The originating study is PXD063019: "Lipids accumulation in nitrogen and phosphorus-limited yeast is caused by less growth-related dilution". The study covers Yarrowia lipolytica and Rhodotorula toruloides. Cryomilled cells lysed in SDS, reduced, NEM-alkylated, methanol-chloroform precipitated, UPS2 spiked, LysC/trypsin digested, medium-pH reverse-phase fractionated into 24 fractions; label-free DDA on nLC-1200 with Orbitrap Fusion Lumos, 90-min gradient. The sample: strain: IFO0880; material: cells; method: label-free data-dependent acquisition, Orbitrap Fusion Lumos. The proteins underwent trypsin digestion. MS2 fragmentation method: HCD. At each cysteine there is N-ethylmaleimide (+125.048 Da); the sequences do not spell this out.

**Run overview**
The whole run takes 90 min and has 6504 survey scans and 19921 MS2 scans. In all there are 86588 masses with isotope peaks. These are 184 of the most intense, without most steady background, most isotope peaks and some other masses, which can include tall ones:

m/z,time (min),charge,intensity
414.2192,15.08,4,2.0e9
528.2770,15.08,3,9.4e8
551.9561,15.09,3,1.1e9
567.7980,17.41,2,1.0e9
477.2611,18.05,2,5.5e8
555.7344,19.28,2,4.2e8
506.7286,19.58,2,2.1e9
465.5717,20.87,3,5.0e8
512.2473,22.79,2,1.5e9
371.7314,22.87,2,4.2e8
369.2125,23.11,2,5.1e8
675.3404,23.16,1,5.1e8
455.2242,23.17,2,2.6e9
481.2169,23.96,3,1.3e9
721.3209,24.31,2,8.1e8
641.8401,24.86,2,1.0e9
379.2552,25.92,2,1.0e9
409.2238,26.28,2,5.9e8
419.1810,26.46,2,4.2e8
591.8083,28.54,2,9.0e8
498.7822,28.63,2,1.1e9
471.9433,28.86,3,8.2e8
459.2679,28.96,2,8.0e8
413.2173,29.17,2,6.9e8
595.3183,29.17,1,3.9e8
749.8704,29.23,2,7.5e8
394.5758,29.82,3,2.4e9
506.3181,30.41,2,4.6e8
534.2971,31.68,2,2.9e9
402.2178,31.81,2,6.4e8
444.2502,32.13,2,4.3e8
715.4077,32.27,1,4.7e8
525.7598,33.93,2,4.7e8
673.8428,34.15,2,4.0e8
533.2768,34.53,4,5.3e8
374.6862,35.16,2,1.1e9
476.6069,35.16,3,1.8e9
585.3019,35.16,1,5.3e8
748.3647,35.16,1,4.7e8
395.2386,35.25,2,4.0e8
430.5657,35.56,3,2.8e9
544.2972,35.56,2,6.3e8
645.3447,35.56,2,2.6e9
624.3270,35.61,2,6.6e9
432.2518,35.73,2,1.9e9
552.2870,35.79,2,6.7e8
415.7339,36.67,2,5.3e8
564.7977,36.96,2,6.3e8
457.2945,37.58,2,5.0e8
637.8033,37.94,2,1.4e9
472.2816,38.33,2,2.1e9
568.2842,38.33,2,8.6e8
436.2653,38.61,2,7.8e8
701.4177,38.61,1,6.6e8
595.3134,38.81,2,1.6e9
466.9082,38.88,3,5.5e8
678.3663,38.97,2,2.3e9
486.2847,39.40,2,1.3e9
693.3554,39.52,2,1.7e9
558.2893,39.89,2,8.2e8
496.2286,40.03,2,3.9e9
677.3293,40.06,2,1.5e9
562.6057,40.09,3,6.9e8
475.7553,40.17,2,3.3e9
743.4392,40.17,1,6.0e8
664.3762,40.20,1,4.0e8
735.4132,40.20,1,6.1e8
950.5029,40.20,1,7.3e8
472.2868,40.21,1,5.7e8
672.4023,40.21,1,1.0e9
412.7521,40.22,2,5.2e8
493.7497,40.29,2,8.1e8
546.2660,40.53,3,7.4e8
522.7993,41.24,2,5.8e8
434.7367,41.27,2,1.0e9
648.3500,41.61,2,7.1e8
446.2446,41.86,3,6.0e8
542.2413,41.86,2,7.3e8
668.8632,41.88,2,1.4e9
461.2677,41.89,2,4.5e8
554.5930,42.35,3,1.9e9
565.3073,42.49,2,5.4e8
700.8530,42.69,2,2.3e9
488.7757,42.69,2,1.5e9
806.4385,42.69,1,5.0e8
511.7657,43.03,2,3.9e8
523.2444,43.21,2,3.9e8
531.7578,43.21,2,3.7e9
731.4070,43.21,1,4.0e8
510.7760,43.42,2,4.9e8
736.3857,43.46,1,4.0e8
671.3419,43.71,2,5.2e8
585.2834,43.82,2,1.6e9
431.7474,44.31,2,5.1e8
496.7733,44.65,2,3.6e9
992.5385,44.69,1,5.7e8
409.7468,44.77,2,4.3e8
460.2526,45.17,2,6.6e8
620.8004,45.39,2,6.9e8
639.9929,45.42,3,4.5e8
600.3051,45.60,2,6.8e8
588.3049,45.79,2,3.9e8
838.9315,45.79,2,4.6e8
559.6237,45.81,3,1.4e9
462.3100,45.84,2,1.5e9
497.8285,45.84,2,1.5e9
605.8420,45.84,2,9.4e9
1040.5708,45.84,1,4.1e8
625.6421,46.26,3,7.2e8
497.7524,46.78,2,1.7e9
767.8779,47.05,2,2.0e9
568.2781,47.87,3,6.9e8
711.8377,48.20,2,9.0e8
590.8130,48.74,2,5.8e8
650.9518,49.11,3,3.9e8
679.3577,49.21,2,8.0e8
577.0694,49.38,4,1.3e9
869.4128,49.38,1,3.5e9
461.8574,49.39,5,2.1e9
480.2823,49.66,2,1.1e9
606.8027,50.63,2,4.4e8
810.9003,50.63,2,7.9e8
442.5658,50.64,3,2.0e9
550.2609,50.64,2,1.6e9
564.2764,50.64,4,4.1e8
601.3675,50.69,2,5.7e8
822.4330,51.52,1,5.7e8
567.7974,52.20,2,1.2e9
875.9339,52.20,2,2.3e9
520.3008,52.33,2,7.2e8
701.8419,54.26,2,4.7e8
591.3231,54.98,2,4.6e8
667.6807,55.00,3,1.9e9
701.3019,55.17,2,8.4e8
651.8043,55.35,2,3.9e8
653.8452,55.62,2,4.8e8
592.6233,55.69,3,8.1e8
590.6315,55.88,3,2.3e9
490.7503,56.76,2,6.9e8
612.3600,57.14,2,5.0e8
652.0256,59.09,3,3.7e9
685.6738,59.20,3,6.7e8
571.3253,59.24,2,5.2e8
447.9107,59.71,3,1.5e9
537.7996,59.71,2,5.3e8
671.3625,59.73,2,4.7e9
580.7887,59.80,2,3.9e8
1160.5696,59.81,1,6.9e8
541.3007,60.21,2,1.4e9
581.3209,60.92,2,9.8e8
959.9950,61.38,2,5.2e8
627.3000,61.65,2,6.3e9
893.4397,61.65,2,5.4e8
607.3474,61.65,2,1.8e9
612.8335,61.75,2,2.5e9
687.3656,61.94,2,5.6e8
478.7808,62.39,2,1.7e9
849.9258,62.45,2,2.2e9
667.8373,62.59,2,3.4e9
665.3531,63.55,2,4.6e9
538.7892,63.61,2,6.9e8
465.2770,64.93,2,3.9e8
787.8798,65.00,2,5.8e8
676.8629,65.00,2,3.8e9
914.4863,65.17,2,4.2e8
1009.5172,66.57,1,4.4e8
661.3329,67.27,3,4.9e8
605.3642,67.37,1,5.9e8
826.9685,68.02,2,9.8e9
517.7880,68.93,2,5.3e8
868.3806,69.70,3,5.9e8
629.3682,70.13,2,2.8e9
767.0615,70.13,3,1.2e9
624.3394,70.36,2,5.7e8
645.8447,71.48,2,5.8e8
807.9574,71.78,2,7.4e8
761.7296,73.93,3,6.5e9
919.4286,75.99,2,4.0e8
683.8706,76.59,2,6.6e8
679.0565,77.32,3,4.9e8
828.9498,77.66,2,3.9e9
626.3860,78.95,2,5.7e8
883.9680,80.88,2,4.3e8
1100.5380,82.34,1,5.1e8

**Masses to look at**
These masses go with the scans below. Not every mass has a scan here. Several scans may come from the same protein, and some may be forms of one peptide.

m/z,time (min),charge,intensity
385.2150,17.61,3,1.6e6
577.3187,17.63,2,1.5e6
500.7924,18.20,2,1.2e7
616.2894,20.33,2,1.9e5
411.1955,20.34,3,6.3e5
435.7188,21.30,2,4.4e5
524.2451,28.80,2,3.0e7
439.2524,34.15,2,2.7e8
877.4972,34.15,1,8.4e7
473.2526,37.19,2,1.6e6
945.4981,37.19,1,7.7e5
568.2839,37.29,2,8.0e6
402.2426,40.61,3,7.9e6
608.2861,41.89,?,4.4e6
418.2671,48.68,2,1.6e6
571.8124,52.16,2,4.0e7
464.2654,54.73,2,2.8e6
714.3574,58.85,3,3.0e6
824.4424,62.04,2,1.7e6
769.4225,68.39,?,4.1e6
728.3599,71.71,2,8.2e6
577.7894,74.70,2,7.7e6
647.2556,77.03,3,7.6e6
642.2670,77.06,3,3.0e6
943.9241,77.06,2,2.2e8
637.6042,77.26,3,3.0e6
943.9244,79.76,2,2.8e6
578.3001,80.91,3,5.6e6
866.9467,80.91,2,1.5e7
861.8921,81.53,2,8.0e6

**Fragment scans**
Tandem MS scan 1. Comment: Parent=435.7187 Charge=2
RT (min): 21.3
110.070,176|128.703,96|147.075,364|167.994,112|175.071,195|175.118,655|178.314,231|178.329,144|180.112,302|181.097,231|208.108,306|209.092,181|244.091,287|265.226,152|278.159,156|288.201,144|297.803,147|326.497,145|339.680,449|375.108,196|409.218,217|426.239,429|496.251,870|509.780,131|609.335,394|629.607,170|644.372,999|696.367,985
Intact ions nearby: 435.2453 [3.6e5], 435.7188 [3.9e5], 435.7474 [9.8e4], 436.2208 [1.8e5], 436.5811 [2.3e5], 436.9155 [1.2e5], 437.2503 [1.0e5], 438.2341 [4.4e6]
Proposed peptide: SSSFSSIR (likely, 70%)
Source protein: Inositol hexakisphosphate and diphosphoinositol-pentakisphosphate kinase (B0I71DRAFT_130207, A0A371C950, Yarrowia lipolytica), if the peptide is right
Matched peaks: y6 696.367, y1 175.118, y6-H2O^2+ 339.680, y5 609.335, a2 147.075, b3-H2O 244.091, b2 175.071, y2 288.201

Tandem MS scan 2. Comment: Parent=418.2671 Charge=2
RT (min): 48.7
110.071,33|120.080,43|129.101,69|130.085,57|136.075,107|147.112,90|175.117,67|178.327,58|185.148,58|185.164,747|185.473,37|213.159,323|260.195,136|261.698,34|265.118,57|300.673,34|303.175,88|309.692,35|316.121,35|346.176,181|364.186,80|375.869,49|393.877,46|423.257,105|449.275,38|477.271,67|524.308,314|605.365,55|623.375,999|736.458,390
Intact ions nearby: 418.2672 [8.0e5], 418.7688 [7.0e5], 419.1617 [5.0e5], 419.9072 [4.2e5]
Proposed peptide: VLVTYLK (confident, 98%)
Source protein: histidine kinase (FGENESH: predicted gene_5.134, A0A0K3CCU0)
Matched peaks: y5 623.375, a2 185.164, y6 736.458, b2 213.159, y4 524.308, VTY-H2O internal 346.176, y2 260.195, immonium Y 136.075, y3 423.257, y1 147.112, VTY internal 364.186, y1-H2O 129.101, LVTY internal 477.271, y1-NH3 130.085, TY internal 265.118, y5-H2O 605.365

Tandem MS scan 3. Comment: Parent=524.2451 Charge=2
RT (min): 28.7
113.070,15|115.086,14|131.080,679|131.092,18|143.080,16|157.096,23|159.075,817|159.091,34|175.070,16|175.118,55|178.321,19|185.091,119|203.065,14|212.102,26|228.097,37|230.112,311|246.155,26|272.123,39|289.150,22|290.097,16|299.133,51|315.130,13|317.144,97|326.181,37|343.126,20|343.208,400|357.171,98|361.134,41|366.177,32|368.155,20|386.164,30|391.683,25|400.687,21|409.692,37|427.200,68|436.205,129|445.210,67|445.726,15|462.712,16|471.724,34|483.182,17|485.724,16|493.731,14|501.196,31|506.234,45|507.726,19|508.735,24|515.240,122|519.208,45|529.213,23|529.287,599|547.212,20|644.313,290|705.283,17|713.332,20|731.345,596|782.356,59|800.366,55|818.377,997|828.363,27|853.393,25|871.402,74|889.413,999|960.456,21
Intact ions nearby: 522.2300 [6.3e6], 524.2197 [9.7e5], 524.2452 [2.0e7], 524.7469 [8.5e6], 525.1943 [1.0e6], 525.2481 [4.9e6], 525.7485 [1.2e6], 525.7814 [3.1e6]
Proposed peptide: SAASSDWPAR (confident, 99%)
Source protein: BY PROTMAP: gi|342320334|gb|EGU12275.1| putative Nucleoporin [Rhodotorula glutinis ATCC 204091] (FGENESH: predicted gene_18.18, A0A0K3CVZ5)
Matched peaks: y8 889.413, y7 818.377, b2 159.075, a2 131.080, y4 529.287, y6 731.345, y3 343.208, b3 230.112, y5 644.313, y8-H2O^2+ 436.205, prec-H2O^2+ 515.240, y6-H2O^2+ 357.171, b4 317.144, y8-H2O 871.402, y8^2+ 445.210, y1 175.118, y7-H2O 800.366, b4-H2O 299.133, b6 519.208, ASSD internal 361.134, y3-NH3 326.181, y7^2+ 409.692, immonium W 159.091, y9-H2O^2+ 471.724, y6^2+ 366.177, b6-H2O 501.196, b5-H2O 386.164, b3-H2O 212.102, y2 246.155, a4 289.150, y9 960.456, y7-H2O^2+ 400.687, y6-H2O 713.332, b7 705.283, SSD internal 290.097, SS internal 175.070, AA internal 143.080, AA-CO internal 115.086, SD internal 203.065

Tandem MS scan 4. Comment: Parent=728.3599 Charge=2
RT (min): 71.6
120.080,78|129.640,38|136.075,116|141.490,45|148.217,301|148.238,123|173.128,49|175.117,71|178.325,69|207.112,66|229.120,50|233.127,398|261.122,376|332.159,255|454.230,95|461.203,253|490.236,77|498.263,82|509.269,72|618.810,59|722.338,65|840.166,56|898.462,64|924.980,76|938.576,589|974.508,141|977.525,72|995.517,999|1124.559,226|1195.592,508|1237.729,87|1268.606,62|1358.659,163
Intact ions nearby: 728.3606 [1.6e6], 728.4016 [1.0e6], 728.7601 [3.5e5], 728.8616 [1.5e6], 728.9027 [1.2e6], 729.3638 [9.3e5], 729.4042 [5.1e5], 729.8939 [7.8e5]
Proposed peptide: PYAEPEFLTNFK (confident, 99%)
Source protein: BY PROTMAP: gi|472580939|gb|EMS18700.1| regulatory protein suaprga1 [Rhodosporidium toruloides NP11] gi|647402664|emb|CDR48877.1| RHTO0S21e00782g1_1 [Rhodosporidium toruloides] (FGENESH: predicted gene_9.88, A0A0K3CNX7)
Matched peaks: y8 995.517, y10 1195.592, a2 233.127, b2 261.122, b3 332.159, b4 461.203, y9 1124.559, y11 1358.659, immonium Y 136.075, y8^2+ 498.263, immonium F 120.080, y4 509.269, y7 898.462

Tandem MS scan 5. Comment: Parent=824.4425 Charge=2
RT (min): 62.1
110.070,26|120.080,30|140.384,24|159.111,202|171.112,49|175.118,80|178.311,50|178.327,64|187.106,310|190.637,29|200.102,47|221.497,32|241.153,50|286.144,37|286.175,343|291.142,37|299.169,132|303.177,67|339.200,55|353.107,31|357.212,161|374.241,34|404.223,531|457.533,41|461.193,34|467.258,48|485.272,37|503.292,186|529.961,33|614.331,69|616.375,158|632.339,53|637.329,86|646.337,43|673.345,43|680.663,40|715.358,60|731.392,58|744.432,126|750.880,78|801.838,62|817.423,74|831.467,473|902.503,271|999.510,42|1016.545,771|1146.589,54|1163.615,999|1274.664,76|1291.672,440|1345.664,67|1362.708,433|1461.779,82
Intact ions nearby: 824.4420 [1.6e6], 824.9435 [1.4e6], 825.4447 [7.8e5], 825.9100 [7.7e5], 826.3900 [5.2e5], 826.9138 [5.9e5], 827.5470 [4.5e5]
Proposed peptide: SVVAQFNASQLVTQR (confident, 99%)
Source protein: Prohibitin (AAT19DRAFT_9801, A0A2T0A100)
Matched peaks: y10 1163.615, y9 1016.545, y3 404.223, y7 831.467, y11 1291.672, y12 1362.708, b3 286.175, b2 187.106, y8 902.503, a2 159.111, y4 503.292, b4 357.212, y5 616.375, VAQ internal 299.169, y6 744.432, y11-H2O^2+ 637.329, y13 1461.779, y1 175.118, b8 817.423, b6-H2O 614.331, y2 303.177, y13^2+ 731.392, b4-H2O 339.200, y10-NH3 1146.589, b6 632.339, VA internal 171.112, b5-H2O 467.258, AQ internal 200.102, y11^2+ 646.337, y12-NH3^2+ 673.345, y9-NH3 999.510, b5 485.272, immonium F 120.080

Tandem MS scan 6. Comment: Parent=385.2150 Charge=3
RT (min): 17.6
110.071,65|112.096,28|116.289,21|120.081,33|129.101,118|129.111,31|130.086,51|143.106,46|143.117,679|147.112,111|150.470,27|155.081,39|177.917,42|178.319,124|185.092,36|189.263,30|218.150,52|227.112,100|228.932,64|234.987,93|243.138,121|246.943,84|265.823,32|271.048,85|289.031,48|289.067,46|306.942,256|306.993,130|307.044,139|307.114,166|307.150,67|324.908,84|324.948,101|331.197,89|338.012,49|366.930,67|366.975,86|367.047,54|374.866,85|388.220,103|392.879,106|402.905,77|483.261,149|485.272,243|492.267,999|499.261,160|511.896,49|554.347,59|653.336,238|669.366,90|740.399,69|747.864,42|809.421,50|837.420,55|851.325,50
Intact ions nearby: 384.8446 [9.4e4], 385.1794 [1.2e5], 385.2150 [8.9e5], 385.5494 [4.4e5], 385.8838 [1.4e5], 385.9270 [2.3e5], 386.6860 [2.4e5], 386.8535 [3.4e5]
Proposed peptide: GISRPASPGPSK (probable, 95%)
Source protein: histidine kinase (FGENESH: predicted gene_5.134, A0A0K3CCU0)
Matched peaks: y10^2+ 492.267, a2 143.117, y5 485.272, y10-H2O^2+ 483.261, y5^2+ 243.138, y1-H2O 129.101, y1 147.112, y4 388.220, b7 669.366, y3 331.197, y8 740.399, y1-NH3 130.086, PG internal 155.081, SP internal 185.092

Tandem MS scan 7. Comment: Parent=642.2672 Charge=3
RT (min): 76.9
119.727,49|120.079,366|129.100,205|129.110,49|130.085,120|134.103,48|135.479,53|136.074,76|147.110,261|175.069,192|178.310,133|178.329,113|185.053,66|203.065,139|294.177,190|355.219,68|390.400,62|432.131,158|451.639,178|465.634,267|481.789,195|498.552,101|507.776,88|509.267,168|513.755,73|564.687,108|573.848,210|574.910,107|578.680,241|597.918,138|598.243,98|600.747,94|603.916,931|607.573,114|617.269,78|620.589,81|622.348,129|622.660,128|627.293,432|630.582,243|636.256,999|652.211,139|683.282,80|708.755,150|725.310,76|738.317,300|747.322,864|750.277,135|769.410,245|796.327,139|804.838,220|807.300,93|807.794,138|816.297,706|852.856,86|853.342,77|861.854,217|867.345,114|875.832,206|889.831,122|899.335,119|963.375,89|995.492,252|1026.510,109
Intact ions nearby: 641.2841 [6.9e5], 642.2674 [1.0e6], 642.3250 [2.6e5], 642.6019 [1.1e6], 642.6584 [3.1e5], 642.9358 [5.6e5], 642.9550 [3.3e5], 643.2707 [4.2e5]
Proposed peptide: DSNDPYAEPEFLTNFK + a calcium ion in place of two protons (+37.947 Da) (site open) (probable, 90%)
Source protein: BY PROTMAP: gi|472580939|gb|EMS18700.1| regulatory protein suaprga1 [Rhodosporidium toruloides NP11] gi|647402664|emb|CDR48877.1| RHTO0S21e00782g1_1 [Rhodosporidium toruloides] (FGENESH: predicted gene_9.88, A0A0K3CNX7)
Matched peaks: prec-H2O^3+ 636.256, y15^3+ 603.916, y12^2+ 747.322, immonium F 120.079, y12-H2O^2+ 738.317, y1 147.110, y8 995.492, y6 769.410, y13^2+ 804.838, y14^2+ 861.854, y1-H2O 129.100, a2 175.069, y2 294.177, y4 509.267, b4 432.131, y13-NH3^2+ 796.327, b2 203.065, y5 622.348, y1-NH3 130.085, y14^3+ 574.910, y14-H2O^2+ 852.856, y10^2+ 617.269, y14-NH3^2+ 853.342, immonium Y 136.074, b2-H2O 185.053

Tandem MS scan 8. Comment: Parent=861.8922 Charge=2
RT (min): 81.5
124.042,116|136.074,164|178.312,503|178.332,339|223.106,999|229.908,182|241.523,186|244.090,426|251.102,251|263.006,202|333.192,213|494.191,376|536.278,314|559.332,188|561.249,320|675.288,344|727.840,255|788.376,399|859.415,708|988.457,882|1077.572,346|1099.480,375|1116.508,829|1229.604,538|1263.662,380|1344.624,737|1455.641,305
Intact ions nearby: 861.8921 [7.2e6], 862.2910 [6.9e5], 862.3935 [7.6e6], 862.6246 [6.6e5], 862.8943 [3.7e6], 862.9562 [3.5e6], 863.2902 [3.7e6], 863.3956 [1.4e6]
Proposed peptide: SYQDLQEALNCWK (confident, 99%)
Source protein: RHTO0S17e01354g1_1 (RHTO0S_17e01354g, A0A061BEC1)
Matched peaks: a2 223.106, y7 988.457, y8 1116.508, y10 1344.624, y6 859.415, y9 1229.604, y5 788.376, b4 494.191, y8-NH3 1099.480, y4 675.288, y3 561.249, y11-NH3 1455.641, y11-H2O^2+ 727.840, b2 251.102, y2 333.192, immonium Y 136.074

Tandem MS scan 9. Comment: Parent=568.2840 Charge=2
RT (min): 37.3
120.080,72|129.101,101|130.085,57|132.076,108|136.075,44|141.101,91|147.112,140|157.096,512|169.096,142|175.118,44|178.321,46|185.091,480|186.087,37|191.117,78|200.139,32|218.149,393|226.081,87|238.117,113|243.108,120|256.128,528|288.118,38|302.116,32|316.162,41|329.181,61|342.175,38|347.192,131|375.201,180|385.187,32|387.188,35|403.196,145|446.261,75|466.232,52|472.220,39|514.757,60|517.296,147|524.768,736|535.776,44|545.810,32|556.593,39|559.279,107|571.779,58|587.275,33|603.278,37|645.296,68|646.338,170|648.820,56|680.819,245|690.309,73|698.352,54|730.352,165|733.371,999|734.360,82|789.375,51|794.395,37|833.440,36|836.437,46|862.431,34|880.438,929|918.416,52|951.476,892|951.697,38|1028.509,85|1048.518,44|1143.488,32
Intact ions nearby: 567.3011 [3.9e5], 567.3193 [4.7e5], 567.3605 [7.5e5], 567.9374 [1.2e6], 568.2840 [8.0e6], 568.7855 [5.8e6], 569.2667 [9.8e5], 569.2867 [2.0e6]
Proposed peptide: SPAFSEAVEAK (confident, 99%)
Source protein: Prohibitin (AAT19DRAFT_9801, A0A2T0A100)
Matched peaks: y7 733.371, y8 880.438, y9 951.476, y10^2+ 524.768, b3 256.128, a2 157.096, b2 185.091, y2 218.149, a4 375.201, y6 646.338, y5 517.296, b4 403.196, PA internal 169.096, y1 147.112, y3 347.192, b3-H2O 238.117, prec-H2O^2+ 559.279, y1-H2O 129.101, PA-CO internal 141.101, y4 446.261, b7 690.309, immonium F 120.080, y3-H2O 329.181, y1-NH3 130.085, b9 918.416, b8 789.375, y10 1048.518, b5-H2O 472.220, SEA internal 288.118, PAFSEA internal 603.278, SEAV internal 387.188, y8-H2O 862.431, b4-H2O 385.187, y2-H2O 200.139

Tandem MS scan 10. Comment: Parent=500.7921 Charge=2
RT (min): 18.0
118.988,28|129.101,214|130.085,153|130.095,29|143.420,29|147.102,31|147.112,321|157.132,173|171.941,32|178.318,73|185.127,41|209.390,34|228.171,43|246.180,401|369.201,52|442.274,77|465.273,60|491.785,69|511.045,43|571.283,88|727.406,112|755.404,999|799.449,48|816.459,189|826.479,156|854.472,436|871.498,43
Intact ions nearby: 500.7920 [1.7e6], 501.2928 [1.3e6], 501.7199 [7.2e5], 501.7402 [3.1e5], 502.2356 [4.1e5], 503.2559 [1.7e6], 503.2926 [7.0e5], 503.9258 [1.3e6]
Proposed peptide: no confident match

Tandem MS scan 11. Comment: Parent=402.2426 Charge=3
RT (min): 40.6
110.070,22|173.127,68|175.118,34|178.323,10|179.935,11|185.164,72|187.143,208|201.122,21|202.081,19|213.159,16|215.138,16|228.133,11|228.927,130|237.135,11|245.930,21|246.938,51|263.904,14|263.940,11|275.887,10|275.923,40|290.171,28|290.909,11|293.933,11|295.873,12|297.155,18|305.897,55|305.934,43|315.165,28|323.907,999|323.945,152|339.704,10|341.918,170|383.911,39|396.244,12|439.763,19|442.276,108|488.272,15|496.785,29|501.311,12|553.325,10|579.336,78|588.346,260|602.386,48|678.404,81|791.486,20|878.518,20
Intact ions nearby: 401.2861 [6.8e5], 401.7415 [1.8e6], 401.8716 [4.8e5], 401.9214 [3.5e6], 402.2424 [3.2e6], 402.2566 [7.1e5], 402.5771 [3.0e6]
Proposed peptide: VLNSIVHPAVR (confident, 99%)
Source protein: Dephospho-CoA kinase (FGENESH: predicted gene_15.52, A0A0K3CR18)
Matched peaks: y4 442.276, y6 678.404, y5 579.336, a2 185.164, y1 175.118, y9^2+ 496.785, y5^2+ 290.171, immonium H 110.070, y7 791.486, y8 878.518, y8^2+ 439.763, b2 213.159, y9-NH3^2+ 488.272, y7^2+ 396.244, y6^2+ 339.704, y10^2+ 553.325

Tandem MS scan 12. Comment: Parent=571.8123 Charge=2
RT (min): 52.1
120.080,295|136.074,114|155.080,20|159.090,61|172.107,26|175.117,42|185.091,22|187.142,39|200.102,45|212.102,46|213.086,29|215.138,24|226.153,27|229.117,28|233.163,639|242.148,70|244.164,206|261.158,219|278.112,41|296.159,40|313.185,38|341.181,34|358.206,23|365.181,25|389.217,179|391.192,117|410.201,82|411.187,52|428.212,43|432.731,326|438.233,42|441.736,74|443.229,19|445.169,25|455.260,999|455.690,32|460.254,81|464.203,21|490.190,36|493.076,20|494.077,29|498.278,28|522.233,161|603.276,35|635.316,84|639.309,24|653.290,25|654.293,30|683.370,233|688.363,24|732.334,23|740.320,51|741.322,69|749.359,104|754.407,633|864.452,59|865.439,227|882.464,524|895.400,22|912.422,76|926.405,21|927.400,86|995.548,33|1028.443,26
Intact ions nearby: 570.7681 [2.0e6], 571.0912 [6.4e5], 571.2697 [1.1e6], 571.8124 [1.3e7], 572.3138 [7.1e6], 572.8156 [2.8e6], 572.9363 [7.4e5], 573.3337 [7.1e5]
Proposed peptide: FLQALDPNPK (confident, 99%)
Source protein: Proteophosphoglycan ppg4 (FGENESH: predicted gene_2.508, A0A0K3C9B8)
Matched peaks: y4 455.260, a2 233.163, y7 754.407, y8 882.464, y8-H2O^2+ 432.731, immonium F 120.080, y6 683.370, y8-NH3 865.439, b2 261.158, y2 244.164, b3 389.217, b4 460.254, y8^2+ 441.736, LQ internal 242.148, y8-H2O 864.452, PN internal 212.102, QA internal 200.102, QALD internal 428.212, y4-NH3 438.233, LQA internal 313.185, y3-NH3 341.181, y9 995.548, DP internal 213.086, y9^2+ 498.278, LD internal 229.117, y2-H2O 226.153, QA-CO internal 172.107, b6 688.363, y3 358.206, DP-CO internal 185.091, b4-NH3 443.229

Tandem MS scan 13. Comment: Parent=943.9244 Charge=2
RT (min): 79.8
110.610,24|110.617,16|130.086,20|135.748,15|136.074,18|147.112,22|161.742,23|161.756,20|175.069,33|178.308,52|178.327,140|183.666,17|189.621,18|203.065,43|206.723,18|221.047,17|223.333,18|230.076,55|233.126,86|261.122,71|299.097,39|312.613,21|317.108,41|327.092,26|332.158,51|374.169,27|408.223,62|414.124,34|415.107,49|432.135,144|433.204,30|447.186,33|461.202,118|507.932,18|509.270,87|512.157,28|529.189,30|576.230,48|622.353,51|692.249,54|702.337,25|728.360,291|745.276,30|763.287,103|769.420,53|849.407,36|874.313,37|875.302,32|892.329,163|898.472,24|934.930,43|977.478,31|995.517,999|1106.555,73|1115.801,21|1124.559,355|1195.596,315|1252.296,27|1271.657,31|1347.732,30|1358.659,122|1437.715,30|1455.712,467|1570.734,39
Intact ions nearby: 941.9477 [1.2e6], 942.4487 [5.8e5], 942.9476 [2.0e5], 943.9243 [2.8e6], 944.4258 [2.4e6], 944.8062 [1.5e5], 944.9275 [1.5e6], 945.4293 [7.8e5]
Against scan 7, the neutral mass is about 37.95 Da lighter. Shared peaks include that scan's b2, b4, y1, y4, y5 and y6. Moved by the same mass, divided by the ion's charge: that scan's y12^2+ to 728.360.
Proposed peptide: DSNDPYAEPEFLTNFK (confident, 99%)
Source protein: BY PROTMAP: gi|472580939|gb|EMS18700.1| regulatory protein suaprga1 [Rhodosporidium toruloides NP11] gi|647402664|emb|CDR48877.1| RHTO0S21e00782g1_1 [Rhodosporidium toruloides] (FGENESH: predicted gene_9.88, A0A0K3CNX7)
Matched peaks: y8 995.517, y12 1455.712, y9 1124.559, y10 1195.596, y12^2+ 728.360, b8 892.329, b4 432.135, y11 1358.659, PYAE internal 461.202, b7 763.287, y4 509.270, PY-CO internal 233.126, y9-H2O 1106.555, PY internal 261.122, y3 408.223, ND internal 230.076, b6 692.249, y6 769.420, PYA internal 332.158, y5 622.353, b4-NH3 415.107, b2 203.065, b3 317.108, b3-H2O 299.097, y13 1570.734, b8-H2O 874.313, b4-H2O 414.124, DPYA internal 447.186, a2 175.069, b8-NH3 875.302, b7-H2O 745.276, b5 529.189, b5-NH3 512.157, PEF internal 374.169, y7 898.472, y1 147.112, y1-NH3 130.086, immonium Y 136.074

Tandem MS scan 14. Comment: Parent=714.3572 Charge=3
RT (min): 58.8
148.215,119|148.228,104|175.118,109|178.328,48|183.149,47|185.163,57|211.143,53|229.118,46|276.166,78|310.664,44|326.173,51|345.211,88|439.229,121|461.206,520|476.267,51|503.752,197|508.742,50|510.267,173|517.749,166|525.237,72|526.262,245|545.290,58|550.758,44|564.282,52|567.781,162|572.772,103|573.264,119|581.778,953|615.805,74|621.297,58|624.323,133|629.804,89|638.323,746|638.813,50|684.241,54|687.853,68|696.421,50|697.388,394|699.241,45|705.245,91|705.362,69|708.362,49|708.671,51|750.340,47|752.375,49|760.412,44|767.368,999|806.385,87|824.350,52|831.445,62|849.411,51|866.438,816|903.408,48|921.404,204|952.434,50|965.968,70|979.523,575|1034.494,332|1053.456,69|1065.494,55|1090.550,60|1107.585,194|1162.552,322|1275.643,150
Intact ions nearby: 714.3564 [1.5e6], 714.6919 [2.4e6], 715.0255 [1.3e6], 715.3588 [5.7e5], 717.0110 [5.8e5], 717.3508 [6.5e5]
Proposed peptide: no confident match

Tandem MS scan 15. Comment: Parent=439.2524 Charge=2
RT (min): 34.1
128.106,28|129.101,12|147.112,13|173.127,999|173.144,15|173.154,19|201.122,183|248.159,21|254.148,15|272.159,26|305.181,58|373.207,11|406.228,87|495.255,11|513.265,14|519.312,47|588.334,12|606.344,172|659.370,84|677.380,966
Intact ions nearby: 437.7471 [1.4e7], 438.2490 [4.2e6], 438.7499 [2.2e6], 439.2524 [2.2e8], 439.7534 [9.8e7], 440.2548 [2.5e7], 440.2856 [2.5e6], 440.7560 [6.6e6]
Proposed peptide: SIASLTGTK (confident, 99%)
Source protein: Prohibitin (AAT19DRAFT_9801, A0A2T0A100)
Matched peaks: a2 173.127, y7 677.380, b2 201.122, y6 606.344, y4 406.228, y7-H2O 659.370, y3 305.181, y5 519.312, b3 272.159, y2 248.159, b3-H2O 254.148, y1 147.112, y6-H2O 588.334, y1-H2O 129.101, ASLT internal 373.207

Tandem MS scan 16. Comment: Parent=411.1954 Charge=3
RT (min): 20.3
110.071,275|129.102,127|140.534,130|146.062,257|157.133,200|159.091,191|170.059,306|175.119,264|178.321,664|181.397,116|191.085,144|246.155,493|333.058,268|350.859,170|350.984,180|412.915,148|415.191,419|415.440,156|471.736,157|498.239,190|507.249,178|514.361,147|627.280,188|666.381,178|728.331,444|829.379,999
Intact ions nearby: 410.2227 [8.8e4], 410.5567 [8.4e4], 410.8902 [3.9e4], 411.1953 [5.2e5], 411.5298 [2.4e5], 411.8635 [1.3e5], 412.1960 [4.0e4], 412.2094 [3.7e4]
Proposed peptide: MSAITTEHDAR (confident, 99%)
Source protein: Tyrosine--tRNA ligase (RHTO0S_04e00628g, A0A061ANA1)
Matched peaks: y7 829.379, y2 246.155, y6 728.331, y7^2+ 415.191, immonium H 110.071, y1 175.119, y4 498.239, y5 627.280, y9^2+ 507.249, y8^2+ 471.736, a2 191.085

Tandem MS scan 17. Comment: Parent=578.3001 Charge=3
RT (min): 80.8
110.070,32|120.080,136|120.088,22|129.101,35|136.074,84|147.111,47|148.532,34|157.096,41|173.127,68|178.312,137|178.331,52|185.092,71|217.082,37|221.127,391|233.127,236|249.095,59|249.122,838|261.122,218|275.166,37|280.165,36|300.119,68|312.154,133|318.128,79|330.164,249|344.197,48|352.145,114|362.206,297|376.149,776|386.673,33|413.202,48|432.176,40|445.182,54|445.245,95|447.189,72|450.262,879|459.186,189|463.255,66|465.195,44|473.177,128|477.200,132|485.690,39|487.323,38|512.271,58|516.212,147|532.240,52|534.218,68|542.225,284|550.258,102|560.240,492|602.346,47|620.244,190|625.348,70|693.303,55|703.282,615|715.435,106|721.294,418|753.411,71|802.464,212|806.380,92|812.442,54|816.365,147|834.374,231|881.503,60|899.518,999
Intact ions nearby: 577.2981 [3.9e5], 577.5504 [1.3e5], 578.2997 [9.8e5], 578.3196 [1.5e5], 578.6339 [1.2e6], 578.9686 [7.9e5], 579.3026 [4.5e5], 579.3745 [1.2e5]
Proposed peptide: HGDYFTIPSLDVLQK (confident, 99%)
Source protein: BY PROTMAP: gi|342320334|gb|EGU12275.1| putative Nucleoporin [Rhodotorula glutinis ATCC 204091] (FGENESH: predicted gene_18.18, A0A0K3CVZ5)
Matched peaks: y8 899.518, y8^2+ 450.262, FT internal 249.122, b6-H2O 703.282, b6 721.294, FT-CO internal 221.127, FTI internal 362.206, b7 834.374, y7 802.464, b5 620.244, b7-H2O 816.365, immonium F 120.080, b4 473.177, b6-H2O^2+ 352.145, y6 715.435, a7 806.380, immonium Y 136.074, PS internal 185.092, y8-H2O 881.503, PSLDV internal 512.271, a4 445.182, FTI-H2O internal 344.197, PSLD internal 413.202, y5 602.346, y1 147.111, PS-CO internal 157.096, y4 487.323, y2 275.166, y1-H2O 129.101, immonium H 110.070

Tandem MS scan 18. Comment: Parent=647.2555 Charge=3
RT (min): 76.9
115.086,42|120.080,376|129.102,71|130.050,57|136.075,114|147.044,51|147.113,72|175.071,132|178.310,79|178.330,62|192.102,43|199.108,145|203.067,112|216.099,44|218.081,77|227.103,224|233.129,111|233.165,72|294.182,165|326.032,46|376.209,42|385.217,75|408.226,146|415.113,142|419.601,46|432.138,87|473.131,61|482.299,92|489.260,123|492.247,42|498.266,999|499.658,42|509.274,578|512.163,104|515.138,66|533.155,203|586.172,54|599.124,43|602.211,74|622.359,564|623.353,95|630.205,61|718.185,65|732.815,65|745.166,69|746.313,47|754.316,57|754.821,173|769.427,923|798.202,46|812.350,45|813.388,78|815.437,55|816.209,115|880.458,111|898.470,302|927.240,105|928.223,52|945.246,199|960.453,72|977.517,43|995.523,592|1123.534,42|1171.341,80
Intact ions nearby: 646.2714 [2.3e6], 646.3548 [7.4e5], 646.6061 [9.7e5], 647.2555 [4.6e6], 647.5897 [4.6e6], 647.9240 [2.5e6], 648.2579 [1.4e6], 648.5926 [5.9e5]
Proposed peptide: unassigned

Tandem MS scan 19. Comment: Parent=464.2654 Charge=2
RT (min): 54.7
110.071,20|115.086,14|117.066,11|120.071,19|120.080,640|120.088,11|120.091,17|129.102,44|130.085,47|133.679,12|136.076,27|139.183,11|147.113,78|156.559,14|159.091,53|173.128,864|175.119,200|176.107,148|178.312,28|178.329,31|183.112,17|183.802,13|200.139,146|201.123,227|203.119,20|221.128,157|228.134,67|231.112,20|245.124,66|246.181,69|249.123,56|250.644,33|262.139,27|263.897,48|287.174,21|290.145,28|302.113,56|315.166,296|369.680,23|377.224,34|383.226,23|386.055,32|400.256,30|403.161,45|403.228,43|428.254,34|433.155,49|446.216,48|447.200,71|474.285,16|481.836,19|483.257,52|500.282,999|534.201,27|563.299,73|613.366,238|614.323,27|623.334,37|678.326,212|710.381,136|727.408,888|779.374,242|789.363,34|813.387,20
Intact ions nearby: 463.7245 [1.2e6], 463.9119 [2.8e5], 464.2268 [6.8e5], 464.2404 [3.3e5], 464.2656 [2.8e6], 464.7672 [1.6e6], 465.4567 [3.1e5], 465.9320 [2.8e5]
Proposed peptide: SLNLPLDR (confident, 99%)
Source protein: Tyrosine--tRNA ligase (RHTO0S_04e00628g, A0A061ANA1)
Matched peaks: y4 500.282, y6 727.408, a2 173.128, b3 315.166, y5 613.366, b2 201.123, y1 175.119, LN-CO internal 200.139, y6-NH3 710.381, LN internal 228.134, y4-NH3 483.257, y3 403.228, b4 428.254, y4^2+ 250.644, a4 400.256, y2 290.145, a3 287.174, b2-H2O 183.112
Apparently also in the isolation window: FTDWMVK, charge 2, m/z 463.72; its peaks: y1 147.113, y2 246.181, b2 249.123, y3 377.224, y4 563.299, y5 678.326, y6 779.374

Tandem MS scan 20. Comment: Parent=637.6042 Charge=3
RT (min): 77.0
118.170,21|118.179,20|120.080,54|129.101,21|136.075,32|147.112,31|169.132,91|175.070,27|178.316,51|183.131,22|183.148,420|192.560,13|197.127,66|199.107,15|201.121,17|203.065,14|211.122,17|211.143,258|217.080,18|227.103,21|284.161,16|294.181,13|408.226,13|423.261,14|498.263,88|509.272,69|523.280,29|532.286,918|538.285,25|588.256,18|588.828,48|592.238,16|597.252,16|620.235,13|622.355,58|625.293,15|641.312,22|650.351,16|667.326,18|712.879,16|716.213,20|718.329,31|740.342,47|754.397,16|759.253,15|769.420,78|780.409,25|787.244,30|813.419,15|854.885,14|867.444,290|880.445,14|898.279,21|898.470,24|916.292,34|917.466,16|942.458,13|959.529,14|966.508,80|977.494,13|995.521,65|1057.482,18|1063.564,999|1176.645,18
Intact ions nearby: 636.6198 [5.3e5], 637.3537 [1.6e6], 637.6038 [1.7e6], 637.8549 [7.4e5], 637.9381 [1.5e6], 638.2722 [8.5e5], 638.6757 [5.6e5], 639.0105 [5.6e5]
Against scan 13, this peptide measures about 23.96 Da heavier. Shared peaks include scan 13's b2, y1, y3, y4, y5, y6, y7 and y8. Moved by the same mass: that scan's b6 to 716.213, b7 to 787.244, b8 to 916.292.
Proposed peptide: DSNDPYAEPEFLTNFK plus an aluminium ion in place of three protons (+23.958 Da), site not determined (probable, 90%)
Source protein: BY PROTMAP: gi|472580939|gb|EMS18700.1| regulatory protein suaprga1 [Rhodosporidium toruloides NP11] gi|647402664|emb|CDR48877.1| RHTO0S21e00782g1_1 [Rhodosporidium toruloides] (FGENESH: predicted gene_9.88, A0A0K3CNX7)
Matched peaks: y8^2+ 498.263, y6 769.420, y4 509.272, y8 995.521, y5 622.355, immonium F 120.080, b8 916.292, immonium Y 136.075, y1 147.112, b7 787.244, a2 175.070, y7 898.470, y1-H2O 129.101, b8-H2O 898.279, b6 716.213, a7 759.253, y14^2+ 854.885, y7-H2O 880.445, b2 203.065, y3 408.226, y2 294.181, y8-H2O 977.494

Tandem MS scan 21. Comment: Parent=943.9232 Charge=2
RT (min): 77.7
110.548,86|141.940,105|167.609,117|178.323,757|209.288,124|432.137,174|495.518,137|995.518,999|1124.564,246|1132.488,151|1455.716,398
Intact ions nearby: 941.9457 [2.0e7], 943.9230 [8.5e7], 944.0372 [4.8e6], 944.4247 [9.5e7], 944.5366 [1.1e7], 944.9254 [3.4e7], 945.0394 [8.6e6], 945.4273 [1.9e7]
Same precursor as scan 13, but 2 min earlier. The peaks in common include that scan's b4, y8, y9 and y12.
Proposed peptide: DSNDPYAEPEFLTNFK (possible, 60%)
Source protein: BY PROTMAP: gi|472580939|gb|EMS18700.1| regulatory protein suaprga1 [Rhodosporidium toruloides NP11] gi|647402664|emb|CDR48877.1| RHTO0S21e00782g1_1 [Rhodosporidium toruloides] (FGENESH: predicted gene_9.88, A0A0K3CNX7), if the peptide is right
Matched peaks: y8 995.518, y12 1455.716, y9 1124.564, b4 432.137

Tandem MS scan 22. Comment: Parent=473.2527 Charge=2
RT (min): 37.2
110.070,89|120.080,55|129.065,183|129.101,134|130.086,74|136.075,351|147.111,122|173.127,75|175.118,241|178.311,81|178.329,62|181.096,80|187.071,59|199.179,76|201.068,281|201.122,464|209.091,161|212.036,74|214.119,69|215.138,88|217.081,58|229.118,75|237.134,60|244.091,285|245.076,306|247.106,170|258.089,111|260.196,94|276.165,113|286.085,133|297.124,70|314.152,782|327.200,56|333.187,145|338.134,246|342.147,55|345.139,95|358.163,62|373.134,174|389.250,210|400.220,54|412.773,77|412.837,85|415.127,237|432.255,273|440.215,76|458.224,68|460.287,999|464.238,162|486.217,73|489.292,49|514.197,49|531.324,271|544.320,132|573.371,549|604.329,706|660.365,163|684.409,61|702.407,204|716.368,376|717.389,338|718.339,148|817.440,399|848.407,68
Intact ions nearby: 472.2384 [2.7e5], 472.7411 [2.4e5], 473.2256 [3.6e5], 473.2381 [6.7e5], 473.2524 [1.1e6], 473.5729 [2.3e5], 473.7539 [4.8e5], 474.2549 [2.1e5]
Proposed peptide: GADEIALTR (confident, 99%)
Source protein: BY PROTMAP: gi|472580939|gb|EMS18700.1| regulatory protein suaprga1 [Rhodosporidium toruloides NP11] gi|647402664|emb|CDR48877.1| RHTO0S21e00782g1_1 [Rhodosporidium toruloides] (FGENESH: predicted gene_9.88, A0A0K3CNX7)
Matched peaks: y4 460.287, y5 573.371, y7 817.440, b3 244.091, y1 175.118, y3 389.250, y6 702.407, b2 129.065, b4 373.134, y2 276.165, a4 345.139, b5 486.217, a5 458.224, y6-H2O 684.409, y7-H2O^2+ 400.220

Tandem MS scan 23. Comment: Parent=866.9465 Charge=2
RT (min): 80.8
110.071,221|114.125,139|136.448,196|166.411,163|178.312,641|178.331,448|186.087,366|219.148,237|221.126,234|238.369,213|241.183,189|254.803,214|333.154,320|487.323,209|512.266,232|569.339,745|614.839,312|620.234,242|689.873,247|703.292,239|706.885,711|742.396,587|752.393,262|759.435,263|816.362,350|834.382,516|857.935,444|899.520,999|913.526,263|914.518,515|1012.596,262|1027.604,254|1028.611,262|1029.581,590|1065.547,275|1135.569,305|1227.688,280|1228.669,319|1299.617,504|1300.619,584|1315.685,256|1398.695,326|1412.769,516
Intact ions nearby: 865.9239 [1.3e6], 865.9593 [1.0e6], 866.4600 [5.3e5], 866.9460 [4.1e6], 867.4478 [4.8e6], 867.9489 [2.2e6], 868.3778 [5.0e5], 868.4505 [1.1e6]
The same neutral mass as scan 17, at another charge and at about the same time. Shared peaks include that scan's b5, b7, y4 and y8.
Proposed peptide: HGDYFTIPSLDVLQK (probable, 90%)
Source protein: BY PROTMAP: gi|342320334|gb|EGU12275.1| putative Nucleoporin [Rhodotorula glutinis ATCC 204091] (FGENESH: predicted gene_18.18, A0A0K3CVZ5)
Matched peaks: y8 899.520, b7 834.382, prec-H2O^2+ 857.935, b7-H2O 816.362, y9 1012.596, b5 620.234, b6-H2O 703.292, immonium H 110.071, y4 487.323

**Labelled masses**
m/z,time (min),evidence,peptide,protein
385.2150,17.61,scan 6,GISRPASPGPSK,histidine kinase (A0A0K3CCU0)
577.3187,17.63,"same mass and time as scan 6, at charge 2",GISRPASPGPSK,histidine kinase (A0A0K3CCU0)
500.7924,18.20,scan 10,not assigned,-
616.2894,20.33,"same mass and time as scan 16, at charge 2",MSAITTEHDAR,Tyrosine--tRNA ligase (A0A061ANA1)
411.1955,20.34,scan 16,MSAITTEHDAR,Tyrosine--tRNA ligase (A0A061ANA1)
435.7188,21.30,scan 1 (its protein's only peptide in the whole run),SSSFSSIR (uncertain),"Inositol hexakisphosphate and diphosphoinositol-pentakisphosphate kinase (A0A371C950), if the peptide is right (rests on one peptide)"
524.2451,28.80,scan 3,SAASSDWPAR,BY PROTMAP: gi|342320334|gb|EGU12275.1| putative Nucleoporin [Rhodotorula glutinis ATCC 204091] (A0A0K3CVZ5)
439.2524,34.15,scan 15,SIASLTGTK,Prohibitin (A0A2T0A100)
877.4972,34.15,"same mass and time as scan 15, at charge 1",SIASLTGTK,Prohibitin (A0A2T0A100)
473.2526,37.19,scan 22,GADEIALTR,BY PROTMAP: gi|472580939|gb|EMS18700.1| regulatory protein suaprga1 [Rhodosporidium toruloides NP11] gi|647402664|emb|CDR48877.1| RHTO0S21e00782g1_1 [Rhodosporidium toruloides] (A0A0K3CNX7)
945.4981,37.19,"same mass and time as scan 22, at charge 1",GADEIALTR,BY PROTMAP: gi|472580939|gb|EMS18700.1| regulatory protein suaprga1 [Rhodosporidium toruloides NP11] gi|647402664|emb|CDR48877.1| RHTO0S21e00782g1_1 [Rhodosporidium toruloides] (A0A0K3CNX7)
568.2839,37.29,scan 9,SPAFSEAVEAK,Prohibitin (A0A2T0A100)
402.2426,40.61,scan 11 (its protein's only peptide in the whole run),VLNSIVHPAVR,Dephospho-CoA kinase (A0A0K3CR18) (rests on one peptide)
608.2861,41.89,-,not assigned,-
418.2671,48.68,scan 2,VLVTYLK,histidine kinase (A0A0K3CCU0)
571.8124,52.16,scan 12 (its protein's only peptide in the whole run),FLQALDPNPK,Proteophosphoglycan ppg4 (A0A0K3C9B8) (rests on one peptide)
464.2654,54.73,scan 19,SLNLPLDR,Tyrosine--tRNA ligase (A0A061ANA1)
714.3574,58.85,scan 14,not assigned,-
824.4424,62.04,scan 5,SVVAQFNASQLVTQR,Prohibitin (A0A2T0A100)
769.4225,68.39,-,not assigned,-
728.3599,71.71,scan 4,PYAEPEFLTNFK,BY PROTMAP: gi|472580939|gb|EMS18700.1| regulatory protein suaprga1 [Rhodosporidium toruloides NP11] gi|647402664|emb|CDR48877.1| RHTO0S21e00782g1_1 [Rhodosporidium toruloides] (A0A0K3CNX7)
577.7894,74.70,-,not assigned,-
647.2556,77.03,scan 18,not assigned,-
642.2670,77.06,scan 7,DSNDPYAEPEFLTNFK with a calcium ion in place of two protons (+37.947 Da); the site is not settled,BY PROTMAP: gi|472580939|gb|EMS18700.1| regulatory protein suaprga1 [Rhodosporidium toruloides NP11] gi|647402664|emb|CDR48877.1| RHTO0S21e00782g1_1 [Rhodosporidium toruloides] (A0A0K3CNX7)
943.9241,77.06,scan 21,DSNDPYAEPEFLTNFK (uncertain),"BY PROTMAP: gi|472580939|gb|EMS18700.1| regulatory protein suaprga1 [Rhodosporidium toruloides NP11] gi|647402664|emb|CDR48877.1| RHTO0S21e00782g1_1 [Rhodosporidium toruloides] (A0A0K3CNX7), if the peptide is right"
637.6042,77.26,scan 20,DSNDPYAEPEFLTNFK + an aluminium ion in place of three protons (+23.958 Da) (site open),BY PROTMAP: gi|472580939|gb|EMS18700.1| regulatory protein suaprga1 [Rhodosporidium toruloides NP11] gi|647402664|emb|CDR48877.1| RHTO0S21e00782g1_1 [Rhodosporidium toruloides] (A0A0K3CNX7)
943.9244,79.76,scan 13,DSNDPYAEPEFLTNFK,BY PROTMAP: gi|472580939|gb|EMS18700.1| regulatory protein suaprga1 [Rhodosporidium toruloides NP11] gi|647402664|emb|CDR48877.1| RHTO0S21e00782g1_1 [Rhodosporidium toruloides] (A0A0K3CNX7)
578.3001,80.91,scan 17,HGDYFTIPSLDVLQK,BY PROTMAP: gi|342320334|gb|EGU12275.1| putative Nucleoporin [Rhodotorula glutinis ATCC 204091] (A0A0K3CVZ5)
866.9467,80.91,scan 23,HGDYFTIPSLDVLQK,BY PROTMAP: gi|342320334|gb|EGU12275.1| putative Nucleoporin [Rhodotorula glutinis ATCC 204091] (A0A0K3CVZ5)
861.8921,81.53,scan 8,SYQDLQEALNCWK,RHTO0S17e01354g1_1 (A0A061BEC1)

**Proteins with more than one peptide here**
- Scans 2 and 6: 2 peptides of histidine kinase (FGENESH: predicted gene_5.134, A0A0K3CCU0). These scans cover residues 848-859 and 896-902 of its 1025 residues.
- Scans 3, 17 and 23: 2 peptides of BY PROTMAP: gi|342320334|gb|EGU12275.1| putative Nucleoporin [Rhodotorula glutinis ATCC 204091] (FGENESH: predicted gene_18.18, A0A0K3CVZ5). These scans cover residues 1925-1934 and 1945-1959 of its 2090 residues.
- Scans 4, 7, 13, 20 and 22: 3 peptides of BY PROTMAP: gi|472580939|gb|EMS18700.1| regulatory protein suaprga1 [Rhodosporidium toruloides NP11] gi|647402664|emb|CDR48877.1| RHTO0S21e00782g1_1 [Rhodosporidium toruloides] (FGENESH: predicted gene_9.88, A0A0K3CNX7). These scans cover residues 63-78 and 90-98 of its 263 residues. Scan 21 may belong here too.
- Scans 5, 9 and 15: 3 peptides of Prohibitin (AAT19DRAFT_9801, A0A2T0A100). These scans cover residues 115-123, 169-183 and 216-226 of its 320 residues.
- Scans 16 and 19: 2 peptides of Tyrosine--tRNA ligase (RHTO0S_04e00628g, A0A061ANA1). These scans cover residues 121-128 and 150-160 of its 433 residues.